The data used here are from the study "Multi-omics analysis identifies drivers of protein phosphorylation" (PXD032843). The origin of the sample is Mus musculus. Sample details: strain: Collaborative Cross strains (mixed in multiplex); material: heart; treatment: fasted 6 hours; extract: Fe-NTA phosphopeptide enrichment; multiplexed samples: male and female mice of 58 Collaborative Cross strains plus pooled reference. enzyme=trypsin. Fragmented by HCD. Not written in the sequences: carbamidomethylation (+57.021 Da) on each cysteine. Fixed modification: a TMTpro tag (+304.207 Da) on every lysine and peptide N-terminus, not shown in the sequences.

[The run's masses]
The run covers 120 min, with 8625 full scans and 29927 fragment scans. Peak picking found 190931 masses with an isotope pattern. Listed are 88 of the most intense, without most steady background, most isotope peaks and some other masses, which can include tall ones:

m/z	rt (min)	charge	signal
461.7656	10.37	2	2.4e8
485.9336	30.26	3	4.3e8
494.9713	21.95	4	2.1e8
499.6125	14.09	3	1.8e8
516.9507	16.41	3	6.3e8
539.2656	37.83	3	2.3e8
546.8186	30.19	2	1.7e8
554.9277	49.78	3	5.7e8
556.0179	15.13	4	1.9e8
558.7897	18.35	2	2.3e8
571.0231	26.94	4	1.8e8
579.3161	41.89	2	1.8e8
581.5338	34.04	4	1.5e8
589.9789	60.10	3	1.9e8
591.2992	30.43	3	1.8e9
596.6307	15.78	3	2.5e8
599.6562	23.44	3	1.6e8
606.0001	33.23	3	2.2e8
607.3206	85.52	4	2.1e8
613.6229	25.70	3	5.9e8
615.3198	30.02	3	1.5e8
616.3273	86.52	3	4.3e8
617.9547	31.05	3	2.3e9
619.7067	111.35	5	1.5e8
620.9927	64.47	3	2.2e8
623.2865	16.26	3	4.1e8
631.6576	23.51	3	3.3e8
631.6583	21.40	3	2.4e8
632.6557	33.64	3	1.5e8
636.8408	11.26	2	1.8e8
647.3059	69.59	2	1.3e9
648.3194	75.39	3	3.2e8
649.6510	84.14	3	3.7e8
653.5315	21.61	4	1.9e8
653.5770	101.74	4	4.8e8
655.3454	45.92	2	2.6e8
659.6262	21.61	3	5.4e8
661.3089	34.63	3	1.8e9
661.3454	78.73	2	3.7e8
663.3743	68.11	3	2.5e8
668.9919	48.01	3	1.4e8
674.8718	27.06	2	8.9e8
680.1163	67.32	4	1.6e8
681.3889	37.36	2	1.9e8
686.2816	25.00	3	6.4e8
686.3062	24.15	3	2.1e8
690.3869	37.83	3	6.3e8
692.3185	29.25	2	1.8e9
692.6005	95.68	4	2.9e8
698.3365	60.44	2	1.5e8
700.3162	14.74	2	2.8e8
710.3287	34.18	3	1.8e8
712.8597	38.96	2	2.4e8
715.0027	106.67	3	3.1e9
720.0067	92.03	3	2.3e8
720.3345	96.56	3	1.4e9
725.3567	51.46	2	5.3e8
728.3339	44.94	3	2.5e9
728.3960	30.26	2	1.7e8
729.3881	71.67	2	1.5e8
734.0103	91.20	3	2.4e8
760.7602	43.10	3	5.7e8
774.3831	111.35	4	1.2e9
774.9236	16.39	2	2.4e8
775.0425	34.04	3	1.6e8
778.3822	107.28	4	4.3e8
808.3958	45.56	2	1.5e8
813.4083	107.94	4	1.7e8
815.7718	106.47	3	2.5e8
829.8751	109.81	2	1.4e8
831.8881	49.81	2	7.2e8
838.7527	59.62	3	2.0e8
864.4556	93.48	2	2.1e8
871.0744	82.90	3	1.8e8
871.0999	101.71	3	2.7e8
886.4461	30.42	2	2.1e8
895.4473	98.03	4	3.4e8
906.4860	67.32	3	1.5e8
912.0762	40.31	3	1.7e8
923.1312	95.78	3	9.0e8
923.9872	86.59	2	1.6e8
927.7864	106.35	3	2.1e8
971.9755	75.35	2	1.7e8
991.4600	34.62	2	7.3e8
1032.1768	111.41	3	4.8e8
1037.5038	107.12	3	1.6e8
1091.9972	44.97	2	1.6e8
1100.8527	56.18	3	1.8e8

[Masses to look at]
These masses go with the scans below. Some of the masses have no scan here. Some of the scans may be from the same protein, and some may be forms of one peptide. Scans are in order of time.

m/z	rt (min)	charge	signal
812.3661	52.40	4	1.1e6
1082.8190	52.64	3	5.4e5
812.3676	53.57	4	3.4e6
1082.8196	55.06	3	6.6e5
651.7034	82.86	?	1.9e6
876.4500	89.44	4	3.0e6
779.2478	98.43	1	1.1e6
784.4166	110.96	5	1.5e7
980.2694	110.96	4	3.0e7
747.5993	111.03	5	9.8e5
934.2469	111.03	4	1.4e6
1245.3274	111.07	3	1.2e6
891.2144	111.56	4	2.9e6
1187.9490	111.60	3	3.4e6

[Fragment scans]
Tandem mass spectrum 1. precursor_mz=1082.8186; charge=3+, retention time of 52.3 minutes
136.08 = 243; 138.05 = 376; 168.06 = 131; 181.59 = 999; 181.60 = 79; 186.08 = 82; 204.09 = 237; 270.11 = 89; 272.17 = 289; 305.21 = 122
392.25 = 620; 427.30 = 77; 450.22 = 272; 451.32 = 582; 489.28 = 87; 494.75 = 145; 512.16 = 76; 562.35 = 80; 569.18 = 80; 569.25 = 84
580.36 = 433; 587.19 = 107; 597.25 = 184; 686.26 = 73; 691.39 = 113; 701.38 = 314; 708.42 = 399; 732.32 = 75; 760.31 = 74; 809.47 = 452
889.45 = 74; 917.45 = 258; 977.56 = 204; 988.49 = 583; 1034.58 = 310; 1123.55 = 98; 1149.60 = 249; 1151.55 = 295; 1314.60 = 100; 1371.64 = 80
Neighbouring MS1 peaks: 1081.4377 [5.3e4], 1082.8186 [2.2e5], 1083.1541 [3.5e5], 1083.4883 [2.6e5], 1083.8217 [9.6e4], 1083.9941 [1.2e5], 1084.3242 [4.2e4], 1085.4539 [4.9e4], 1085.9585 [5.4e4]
Rank 1: SPPDSEAYYGETDS(+79.97)DVDGPATQEK (60%); SPPDSEAYYGET(+79.97)DSDVDGPATQEK (35%)
Too few site-determining ions to place the modification firmly.
Fragment matches for the leading candidate: 136.08 [imm Y] | 270.11 [int DGP] | 305.21 [intact tag] | 392.25 [b1] | 451.32 [y1] | 489.28 [y6(2+)] | 562.35 [y2-18] | 580.36 [y2] | 597.25 [int PPDSEA] | 691.39 [y3-17] | 701.38 [b4] | 708.42 [y3] | 809.47 [y4] | 889.45 [a6] | 917.45 [b6] | 977.56 [y6] | 988.49 [b7] | 1034.58 [y7] | 1123.55 [a8] | 1149.60 [y8] | 1151.55 [b8] | 1371.64 [b10]

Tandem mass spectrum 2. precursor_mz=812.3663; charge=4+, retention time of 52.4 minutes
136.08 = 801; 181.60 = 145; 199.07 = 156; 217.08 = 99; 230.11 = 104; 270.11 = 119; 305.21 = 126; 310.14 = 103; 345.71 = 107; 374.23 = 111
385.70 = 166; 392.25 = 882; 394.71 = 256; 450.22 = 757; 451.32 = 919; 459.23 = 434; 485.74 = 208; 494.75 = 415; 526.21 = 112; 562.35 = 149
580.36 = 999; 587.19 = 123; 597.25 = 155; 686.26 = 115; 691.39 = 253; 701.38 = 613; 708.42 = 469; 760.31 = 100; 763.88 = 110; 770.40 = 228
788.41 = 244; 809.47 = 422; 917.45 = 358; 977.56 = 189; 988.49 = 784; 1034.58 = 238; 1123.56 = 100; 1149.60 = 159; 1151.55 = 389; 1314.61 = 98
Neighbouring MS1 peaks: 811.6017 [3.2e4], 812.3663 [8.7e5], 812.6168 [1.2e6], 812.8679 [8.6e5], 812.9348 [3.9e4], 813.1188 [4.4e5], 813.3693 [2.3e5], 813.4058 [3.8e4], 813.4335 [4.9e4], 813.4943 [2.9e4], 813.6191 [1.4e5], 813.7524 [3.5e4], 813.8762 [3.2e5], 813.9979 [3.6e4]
Rank 1: SPPDSEAYYGETDS(+79.97)DVDGPATQEK (65%); SPPDSEAYYGET(+79.97)DSDVDGPATQEK (35%)
Too few site-determining ions to place the modification firmly.
Fragment matches for the leading candidate: 136.08 [imm Y] | 199.07 [int SE-18] | 217.08 [int SE] | 230.11 [int TQ] | 270.11 [int DGP] | 305.21 [intact tag] | 310.14 [int PPD] | 345.71 [y3-18(2+)] | 392.25 [b1] | 451.32 [y1] | 526.21 [int PPDSE] | 562.35 [y2-18] | 580.36 [y2] | 597.25 [int PPDSEA] | 691.39 [y3-17] | 701.38 [b4] | 708.42 [y3] | 770.40 [b5-18] | 788.41 [b5] | 809.47 [y4] | 917.45 [b6] | 977.56 [y6] | 988.49 [b7] | 1034.58 [y7] | 1123.56 [a8] | 1149.60 [y8] | 1151.55 [b8] | 1314.61 [b9]

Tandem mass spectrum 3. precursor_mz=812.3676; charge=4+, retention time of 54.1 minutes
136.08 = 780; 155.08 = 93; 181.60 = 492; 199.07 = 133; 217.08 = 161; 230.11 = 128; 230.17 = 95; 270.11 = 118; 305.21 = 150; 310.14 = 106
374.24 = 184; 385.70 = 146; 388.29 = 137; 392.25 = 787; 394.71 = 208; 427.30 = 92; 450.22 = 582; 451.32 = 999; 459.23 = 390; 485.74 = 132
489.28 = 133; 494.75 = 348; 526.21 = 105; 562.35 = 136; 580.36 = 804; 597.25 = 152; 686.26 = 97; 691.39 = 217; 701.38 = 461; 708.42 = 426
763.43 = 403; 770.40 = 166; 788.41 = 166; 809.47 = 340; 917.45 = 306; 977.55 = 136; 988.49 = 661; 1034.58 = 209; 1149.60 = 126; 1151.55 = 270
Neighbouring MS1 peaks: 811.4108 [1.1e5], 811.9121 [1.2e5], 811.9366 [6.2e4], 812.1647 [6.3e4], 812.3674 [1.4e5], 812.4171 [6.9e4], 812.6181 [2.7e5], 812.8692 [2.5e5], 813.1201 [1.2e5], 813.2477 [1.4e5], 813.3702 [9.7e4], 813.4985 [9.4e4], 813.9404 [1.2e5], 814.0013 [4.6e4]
Rank 1: SPPDSEAYYGETDS(+79.97)DVDGPATQEK (60%); SPPDSEAYYGET(+79.97)DSDVDGPATQEK (35%)
Too few site-determining ions to place the modification firmly.
Fragment matches for the leading candidate: 136.08 [imm Y] | 155.08 [int GP] | 199.07 [int SE-18] | 217.08 [int SE] | 230.11 [int TQ] | 270.11 [int DGP] | 305.21 [intact tag] | 310.14 [int PPD] | 392.25 [b1] | 451.32 [y1] | 489.28 [y6(2+)] | 526.21 [int PPDSE] | 562.35 [y2-18] | 580.36 [y2] | 597.25 [int PPDSEA] | 691.39 [y3-17] | 701.38 [b4] | 708.42 [y3] | 770.40 [b5-18] | 788.41 [b5] | 809.47 [y4] | 917.45 [b6] | 977.55 [y6] | 988.49 [b7] | 1034.58 [y7] | 1149.60 [y8] | 1151.55 [b8]

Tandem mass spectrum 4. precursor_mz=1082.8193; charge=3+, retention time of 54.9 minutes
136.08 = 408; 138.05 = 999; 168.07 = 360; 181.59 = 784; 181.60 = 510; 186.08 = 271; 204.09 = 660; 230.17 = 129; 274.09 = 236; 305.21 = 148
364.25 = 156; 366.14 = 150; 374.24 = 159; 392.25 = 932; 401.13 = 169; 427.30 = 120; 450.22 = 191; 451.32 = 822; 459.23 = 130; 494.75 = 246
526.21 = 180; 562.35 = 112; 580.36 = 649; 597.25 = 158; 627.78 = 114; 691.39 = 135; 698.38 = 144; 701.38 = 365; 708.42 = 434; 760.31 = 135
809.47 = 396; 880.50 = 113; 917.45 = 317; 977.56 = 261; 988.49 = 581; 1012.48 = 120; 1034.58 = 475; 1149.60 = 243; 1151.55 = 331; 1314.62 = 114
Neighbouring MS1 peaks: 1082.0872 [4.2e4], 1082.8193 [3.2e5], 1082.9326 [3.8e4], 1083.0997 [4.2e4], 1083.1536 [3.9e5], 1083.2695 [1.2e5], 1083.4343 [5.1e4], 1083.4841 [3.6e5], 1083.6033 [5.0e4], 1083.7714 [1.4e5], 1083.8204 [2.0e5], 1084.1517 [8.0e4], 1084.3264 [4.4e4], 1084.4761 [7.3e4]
Rank 1: SPPDSEAYYGETDS(+79.97)DVDGPATQEK (60%); SPPDSEAYYGET(+79.97)DSDVDGPATQEK (35%)
Too few site-determining ions to place the modification firmly.
Fragment matches for the leading candidate: 136.08 [imm Y] | 305.21 [intact tag] | 364.25 [a1] | 392.25 [b1] | 451.32 [y1] | 526.21 [int PPDSE] | 562.35 [y2-18] | 580.36 [y2] | 597.25 [int PPDSEA] | 691.39 [y3-17] | 701.38 [b4] | 708.42 [y3] | 809.47 [y4] | 880.50 [y5] | 917.45 [b6] | 977.56 [y6] | 988.49 [b7] | 1034.58 [y7] | 1149.60 [y8] | 1151.55 [b8] | 1314.62 [b9]

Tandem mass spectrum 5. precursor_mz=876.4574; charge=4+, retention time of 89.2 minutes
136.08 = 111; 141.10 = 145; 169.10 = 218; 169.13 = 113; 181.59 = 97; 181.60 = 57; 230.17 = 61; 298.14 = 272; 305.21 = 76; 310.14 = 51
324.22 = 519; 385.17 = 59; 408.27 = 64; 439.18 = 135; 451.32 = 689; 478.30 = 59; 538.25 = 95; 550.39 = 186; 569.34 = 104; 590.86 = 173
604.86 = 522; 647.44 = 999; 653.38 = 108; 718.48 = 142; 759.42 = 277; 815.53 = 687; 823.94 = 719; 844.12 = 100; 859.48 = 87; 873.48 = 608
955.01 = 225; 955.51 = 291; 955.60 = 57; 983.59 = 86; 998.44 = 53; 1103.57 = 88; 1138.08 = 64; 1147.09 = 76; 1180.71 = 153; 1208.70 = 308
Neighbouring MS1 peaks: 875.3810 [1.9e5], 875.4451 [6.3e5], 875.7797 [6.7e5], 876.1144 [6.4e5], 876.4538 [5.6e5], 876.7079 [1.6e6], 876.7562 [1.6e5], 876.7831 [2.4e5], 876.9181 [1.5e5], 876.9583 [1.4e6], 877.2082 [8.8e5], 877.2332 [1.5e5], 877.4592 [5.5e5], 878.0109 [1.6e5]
Rank 1: GPARPSLPGAPPDEVYLSDS(+79.97)PAEPAPVK (50%); GPARPSLPGAPPDEVYLS(+79.97)DSPAEPAPVK (45%)
Too few site-determining ions to place the modification firmly.
Fragment matches for the leading candidate: 136.08 [imm Y] | 141.10 [int PA-28] | 169.10 [int PA] | 298.14 [int PAE] | 305.21 [intact tag] | 310.14 [int PPD] | 324.22 [y3(2+)] | 408.27 [y5(2+)] | 439.18 [int PPDE] | 451.32 [y1] | 538.25 [int PPDEV] | 550.39 [y2] | 569.34 [b9(2+)] | 604.86 [b10(2+)] | 647.44 [y3] | 653.38 [b11(2+)] | 718.48 [y4] | 759.42 [b13(2+)] | 815.53 [y5] | 823.94 [b14(2+)] | 873.48 [b15(2+)] | 955.01 [b16(2+)] | 955.51 [b16(2+) M+1] | 955.60 [a7] | 983.59 [b7] | 1103.57 [b19-18(2+)] | 1147.09 [b20-98(2+)] | 1180.71 [a10] | 1208.70 [b10]

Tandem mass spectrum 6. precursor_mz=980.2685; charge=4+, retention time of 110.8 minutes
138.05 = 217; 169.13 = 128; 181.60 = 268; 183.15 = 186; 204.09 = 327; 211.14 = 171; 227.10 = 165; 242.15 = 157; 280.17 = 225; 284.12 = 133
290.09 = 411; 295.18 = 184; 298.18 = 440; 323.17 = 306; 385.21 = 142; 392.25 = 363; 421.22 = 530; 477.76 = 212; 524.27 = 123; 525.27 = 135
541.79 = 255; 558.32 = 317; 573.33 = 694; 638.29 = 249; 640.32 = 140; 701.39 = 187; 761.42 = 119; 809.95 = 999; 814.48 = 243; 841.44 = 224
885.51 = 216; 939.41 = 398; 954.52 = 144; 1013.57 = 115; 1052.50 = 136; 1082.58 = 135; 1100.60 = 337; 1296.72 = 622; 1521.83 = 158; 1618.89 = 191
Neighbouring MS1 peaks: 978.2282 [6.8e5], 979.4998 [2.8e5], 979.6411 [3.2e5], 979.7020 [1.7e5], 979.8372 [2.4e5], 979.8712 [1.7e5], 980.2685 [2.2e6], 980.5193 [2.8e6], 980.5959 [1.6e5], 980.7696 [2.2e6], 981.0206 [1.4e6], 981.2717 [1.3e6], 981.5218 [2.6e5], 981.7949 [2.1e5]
Rank 1: SPS(+79.97)PGELQVLSPLSPLSPEPPGAPVSQALQPTSLR (85%)
Fragment matches: 183.15 [int PL-28] | 211.14 [int PL] | 227.10 [int PE] | 242.15 [int LQ] | 280.17 [int LSP-18] | 284.12 [int PGE] | 298.18 [int LSP] | 323.17 [int PPGA] | 385.21 [int SPLS] | 392.25 [b1] | 524.27 [int PLSPE] | 525.27 [int PGELQ] | 558.32 [b3-98] | 573.33 [y5] | 638.29 [b3-18] | 701.39 [y6] | 761.42 [y15(2+)] | 809.95 [y16(2+)] | 814.48 [y7] | 841.44 [b6-98] | 885.51 [y8] | 939.41 [b6] | 954.52 [b7-98] | 1013.57 [y9] | 1052.50 [b7] | 1082.58 [b8-98] | 1100.60 [y10] | 1296.72 [y12] | 1521.83 [y15] | 1618.89 [y16]

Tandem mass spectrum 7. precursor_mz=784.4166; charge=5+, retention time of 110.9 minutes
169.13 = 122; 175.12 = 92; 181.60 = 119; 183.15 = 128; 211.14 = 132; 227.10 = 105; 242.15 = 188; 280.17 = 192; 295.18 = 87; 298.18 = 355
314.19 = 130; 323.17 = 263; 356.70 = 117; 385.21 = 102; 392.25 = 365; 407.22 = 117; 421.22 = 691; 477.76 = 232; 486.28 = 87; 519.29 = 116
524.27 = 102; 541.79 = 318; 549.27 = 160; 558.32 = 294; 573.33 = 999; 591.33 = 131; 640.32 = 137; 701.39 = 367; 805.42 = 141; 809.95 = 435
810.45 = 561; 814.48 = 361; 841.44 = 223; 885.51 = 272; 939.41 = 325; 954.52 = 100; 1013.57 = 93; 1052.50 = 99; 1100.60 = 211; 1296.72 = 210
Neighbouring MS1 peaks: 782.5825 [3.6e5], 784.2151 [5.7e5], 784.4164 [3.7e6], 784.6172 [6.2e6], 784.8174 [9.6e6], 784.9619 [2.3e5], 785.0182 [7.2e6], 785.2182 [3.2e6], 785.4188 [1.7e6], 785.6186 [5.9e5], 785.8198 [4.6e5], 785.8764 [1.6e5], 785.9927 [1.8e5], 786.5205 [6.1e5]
The same neutral mass as scan 6, at another charge and at about the same time. Shared peaks include scan 6's y5, y6, y7, y8, y9, y10, y12 and y16(2+).
Rank 1: SPS(+79.97)PGELQVLSPLSPLSPEPPGAPVSQALQPTSLR (90%)
Fragment matches: 175.12 [y1] | 183.15 [int PL-28] | 211.14 [int PL] | 227.10 [int PE] | 242.15 [int LQ] | 280.17 [int LSP-18] | 298.18 [int LSP] | 323.17 [int PPGA] | 385.21 [int SPLS] | 392.25 [b1] | 519.29 [int PPGAPV] | 524.27 [int PLSPE] | 549.27 [int PEPPGA] | 558.32 [b3-98] | 573.33 [y5] | 701.39 [y6] | 809.95 [y16(2+)] | 810.45 [y16(2+) M+1] | 814.48 [y7] | 841.44 [b6-98] | 885.51 [y8] | 939.41 [b6] | 954.52 [b7-98] | 1013.57 [y9] | 1052.50 [b7] | 1100.60 [y10] | 1296.72 [y12]

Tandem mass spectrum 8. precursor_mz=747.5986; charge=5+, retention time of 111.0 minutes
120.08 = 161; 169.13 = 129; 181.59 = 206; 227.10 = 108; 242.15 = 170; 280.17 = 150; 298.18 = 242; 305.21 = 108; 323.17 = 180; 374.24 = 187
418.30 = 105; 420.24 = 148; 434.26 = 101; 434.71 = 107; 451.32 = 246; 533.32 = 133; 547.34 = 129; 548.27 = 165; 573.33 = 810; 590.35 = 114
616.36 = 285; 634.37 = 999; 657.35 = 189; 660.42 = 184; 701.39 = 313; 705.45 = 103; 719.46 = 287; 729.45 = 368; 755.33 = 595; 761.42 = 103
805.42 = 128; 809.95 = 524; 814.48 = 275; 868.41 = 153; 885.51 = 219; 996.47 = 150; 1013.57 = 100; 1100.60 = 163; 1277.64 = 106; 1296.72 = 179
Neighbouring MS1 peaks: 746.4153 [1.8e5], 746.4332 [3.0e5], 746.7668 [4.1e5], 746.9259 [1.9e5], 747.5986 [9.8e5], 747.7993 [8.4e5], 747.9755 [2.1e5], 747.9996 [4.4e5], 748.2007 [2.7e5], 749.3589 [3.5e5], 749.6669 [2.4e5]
Against scan 6, this peptide measures about 184.09 Da lighter. Recurring here: that scan's y6, y7, y8, y9, y10, y12, y15(2+) and y16(2+). Moved by the same mass: that scan's b6 to 755.33 (b4 here), b7 to 868.41 (b5 here).
Rank 1: S(+79.97)PGELQVLSPLSPLSPEPPGAPVSQALQPTSLR (90%)
Fragment matches: 227.10 [int PE] | 242.15 [int LQ] | 280.17 [int LSP-18] | 298.18 [int LSP] | 305.21 [intact tag] | 323.17 [int PPGA] | 434.26 [y8-18(2+)] | 573.33 [y5] | 657.35 [b4-98] | 701.39 [y6] | 755.33 [b4] | 761.42 [y15(2+)] | 809.95 [y16(2+)] | 814.48 [y7] | 868.41 [b5] | 885.51 [y8] | 996.47 [b6] | 1013.57 [y9] | 1100.60 [y10] | 1277.64 [b9-18] | 1296.72 [y12]

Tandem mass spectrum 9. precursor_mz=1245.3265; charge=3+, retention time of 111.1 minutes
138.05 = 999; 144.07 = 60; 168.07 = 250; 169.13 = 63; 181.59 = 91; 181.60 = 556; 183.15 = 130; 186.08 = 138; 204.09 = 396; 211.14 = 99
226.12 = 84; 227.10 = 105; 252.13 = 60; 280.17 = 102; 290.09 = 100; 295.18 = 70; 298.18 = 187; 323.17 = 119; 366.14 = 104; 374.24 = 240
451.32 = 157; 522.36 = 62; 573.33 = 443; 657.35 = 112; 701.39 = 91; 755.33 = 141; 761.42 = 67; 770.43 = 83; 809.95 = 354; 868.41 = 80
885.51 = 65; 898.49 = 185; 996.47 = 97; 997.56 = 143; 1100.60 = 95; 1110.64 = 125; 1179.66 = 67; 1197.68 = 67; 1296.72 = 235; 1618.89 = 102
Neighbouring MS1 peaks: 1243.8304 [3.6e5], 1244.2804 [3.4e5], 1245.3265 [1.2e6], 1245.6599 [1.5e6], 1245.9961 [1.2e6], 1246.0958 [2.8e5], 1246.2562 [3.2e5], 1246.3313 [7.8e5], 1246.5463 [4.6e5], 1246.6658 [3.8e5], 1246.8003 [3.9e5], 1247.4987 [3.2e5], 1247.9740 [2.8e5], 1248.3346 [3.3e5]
The same neutral mass as scan 8, at another charge and at about the same time. The peaks in common include that scan's b6, y5, y6, y8, y10, y12, y15(2+) and y16(2+).
Rank 1: S(+79.97)PGELQVLSPLSPLSPEPPGAPVSQALQPTSLR (90%)
Fragment matches: 226.12 [int PGA] | 252.13 [int PPG] | 280.17 [int LSP-18] | 298.18 [int LSP] | 323.17 [int PPGA] | 573.33 [y5] | 657.35 [b4-98] | 701.39 [y6] | 755.33 [b4] | 761.42 [y15(2+)] | 770.43 [b5-98] | 809.95 [y16(2+)] | 868.41 [b5] | 885.51 [y8] | 898.49 [b6-98] | 996.47 [b6] | 997.56 [b7-98] | 1100.60 [y10] | 1110.64 [b8-98] | 1197.68 [b9-98] | 1296.72 [y12] | 1618.89 [y16]

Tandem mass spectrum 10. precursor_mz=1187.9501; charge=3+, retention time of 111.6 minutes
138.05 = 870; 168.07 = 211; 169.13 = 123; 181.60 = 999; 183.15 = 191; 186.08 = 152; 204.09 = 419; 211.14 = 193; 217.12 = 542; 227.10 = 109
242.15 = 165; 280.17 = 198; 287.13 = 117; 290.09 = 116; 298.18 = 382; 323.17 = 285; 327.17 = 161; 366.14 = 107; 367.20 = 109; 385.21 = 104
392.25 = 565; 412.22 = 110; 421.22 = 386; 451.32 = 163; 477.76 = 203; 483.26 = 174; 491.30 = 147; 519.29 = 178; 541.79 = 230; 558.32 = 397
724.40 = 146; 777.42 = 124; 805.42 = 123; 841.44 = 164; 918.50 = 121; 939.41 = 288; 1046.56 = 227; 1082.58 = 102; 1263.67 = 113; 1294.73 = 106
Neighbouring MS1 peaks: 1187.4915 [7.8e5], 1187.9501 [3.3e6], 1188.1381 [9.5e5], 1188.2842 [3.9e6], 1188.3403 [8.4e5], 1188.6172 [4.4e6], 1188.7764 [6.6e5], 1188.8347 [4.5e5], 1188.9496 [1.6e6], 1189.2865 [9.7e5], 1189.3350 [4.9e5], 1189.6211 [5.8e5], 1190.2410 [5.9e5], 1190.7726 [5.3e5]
Relative to scan 6, this peptide measures about 356.22 Da lighter. Shared peaks include that scan's b1 and b6. Moved by the same mass: scan 6's y5 to 217.12 (y2 here).
Rank 1: SPS(+79.97)PGELQVLSPLSPLSPEPPGAPVSQALQPT (60%)
Fragment matches: 217.12 [y2] | 280.17 [int LSP-18] | 287.13 [int SQA] | 298.18 [int LSP] | 323.17 [int PPGA] | 327.17 [y3-18] | 385.21 [int SPLS] | 392.25 [b1] | 412.22 [int PVSQ] | 483.26 [int PVSQA] | 519.29 [int PPGAPV] | 558.32 [b3-98] | 841.44 [b6-98] | 939.41 [b6] | 1082.58 [b8-98] | 1294.73 [b10-98]

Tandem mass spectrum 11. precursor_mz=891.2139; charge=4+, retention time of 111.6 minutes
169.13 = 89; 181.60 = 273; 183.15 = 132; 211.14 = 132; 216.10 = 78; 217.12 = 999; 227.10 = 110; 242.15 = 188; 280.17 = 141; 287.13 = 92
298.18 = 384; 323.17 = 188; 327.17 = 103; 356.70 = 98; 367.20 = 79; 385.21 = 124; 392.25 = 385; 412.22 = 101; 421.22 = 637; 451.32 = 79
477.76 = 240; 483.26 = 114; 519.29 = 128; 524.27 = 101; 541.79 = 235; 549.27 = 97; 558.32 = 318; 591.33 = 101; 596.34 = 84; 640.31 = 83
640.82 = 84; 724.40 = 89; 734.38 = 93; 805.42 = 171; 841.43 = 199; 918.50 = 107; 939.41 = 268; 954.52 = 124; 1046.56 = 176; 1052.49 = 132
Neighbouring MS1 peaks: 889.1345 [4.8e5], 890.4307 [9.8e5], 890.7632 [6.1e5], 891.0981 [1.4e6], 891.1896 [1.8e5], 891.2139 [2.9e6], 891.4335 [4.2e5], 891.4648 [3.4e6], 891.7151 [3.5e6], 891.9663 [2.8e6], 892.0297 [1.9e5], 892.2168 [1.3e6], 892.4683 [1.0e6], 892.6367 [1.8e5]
Relative to scan 6, this peptide measures about 356.22 Da lighter. The peaks in common include scan 6's b1, b6 and b7. Moved by the same mass: scan 6's y5 to 217.12 (y2 here).
Rank 1: SPS(+79.97)PGELQVLSPLSPLSPEPPGAPVSQALQPT (60%)
Fragment matches: 217.12 [y2] | 280.17 [int LSP-18] | 287.13 [int SQA] | 298.18 [int LSP] | 323.17 [int PPGA] | 327.17 [y3-18] | 385.21 [int SPLS] | 392.25 [b1] | 412.22 [int PVSQ] | 483.26 [int PVSQA] | 519.29 [int PPGAPV] | 524.27 [int PLSPE] | 549.27 [int PEPPGA] | 558.32 [b3-98] | 596.34 [int PVSQAL] | 841.43 [b6-98] | 939.41 [b6] | 954.52 [b7-98] | 1052.49 [b7]

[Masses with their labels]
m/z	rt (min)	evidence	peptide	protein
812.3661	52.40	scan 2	SPPDSEAYYGETDS(+79.97)DVDGPATQEK (site uncertain)	Synpo2l
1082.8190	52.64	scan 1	SPPDSEAYYGETDS(+79.97)DVDGPATQEK (site uncertain)	Synpo2l
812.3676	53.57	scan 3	SPPDSEAYYGETDS(+79.97)DVDGPATQEK (site uncertain)	Synpo2l
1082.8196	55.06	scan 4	SPPDSEAYYGETDS(+79.97)DVDGPATQEK (site uncertain)	Synpo2l
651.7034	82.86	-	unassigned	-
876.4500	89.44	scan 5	GPARPSLPGAPPDEVYLSDS(+79.97)PAEPAPVK (site uncertain)	Synpo2l
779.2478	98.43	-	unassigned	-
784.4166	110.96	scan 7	SPS(+79.97)PGELQVLSPLSPLSPEPPGAPVSQALQPTSLR	Synpo2l
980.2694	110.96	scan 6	SPS(+79.97)PGELQVLSPLSPLSPEPPGAPVSQALQPTSLR	Synpo2l
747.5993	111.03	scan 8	S(+79.97)PGELQVLSPLSPLSPEPPGAPVSQALQPTSLR	Synpo2l
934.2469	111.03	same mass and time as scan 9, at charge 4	S(+79.97)PGELQVLSPLSPLSPEPPGAPVSQALQPTSLR	Synpo2l
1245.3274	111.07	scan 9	S(+79.97)PGELQVLSPLSPLSPEPPGAPVSQALQPTSLR	Synpo2l
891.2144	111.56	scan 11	SPS(+79.97)PGELQVLSPLSPLSPEPPGAPVSQALQPT (uncertain)	Synpo2l, if the peptide is right
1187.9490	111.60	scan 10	SPS(+79.97)PGELQVLSPLSPLSPEPPGAPVSQALQPT (uncertain)	Synpo2l, if the peptide is right

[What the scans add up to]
- Scans 1, 2, 3, 4, 5, 6, 7, 8 and 9: 4 peptides of Synaptopodin 2-like protein (Synpo2l, Q8BWB1). These scans cover residues 92-150 and 158-185 of its 975 residues. Scans 10 and 11 may belong here too.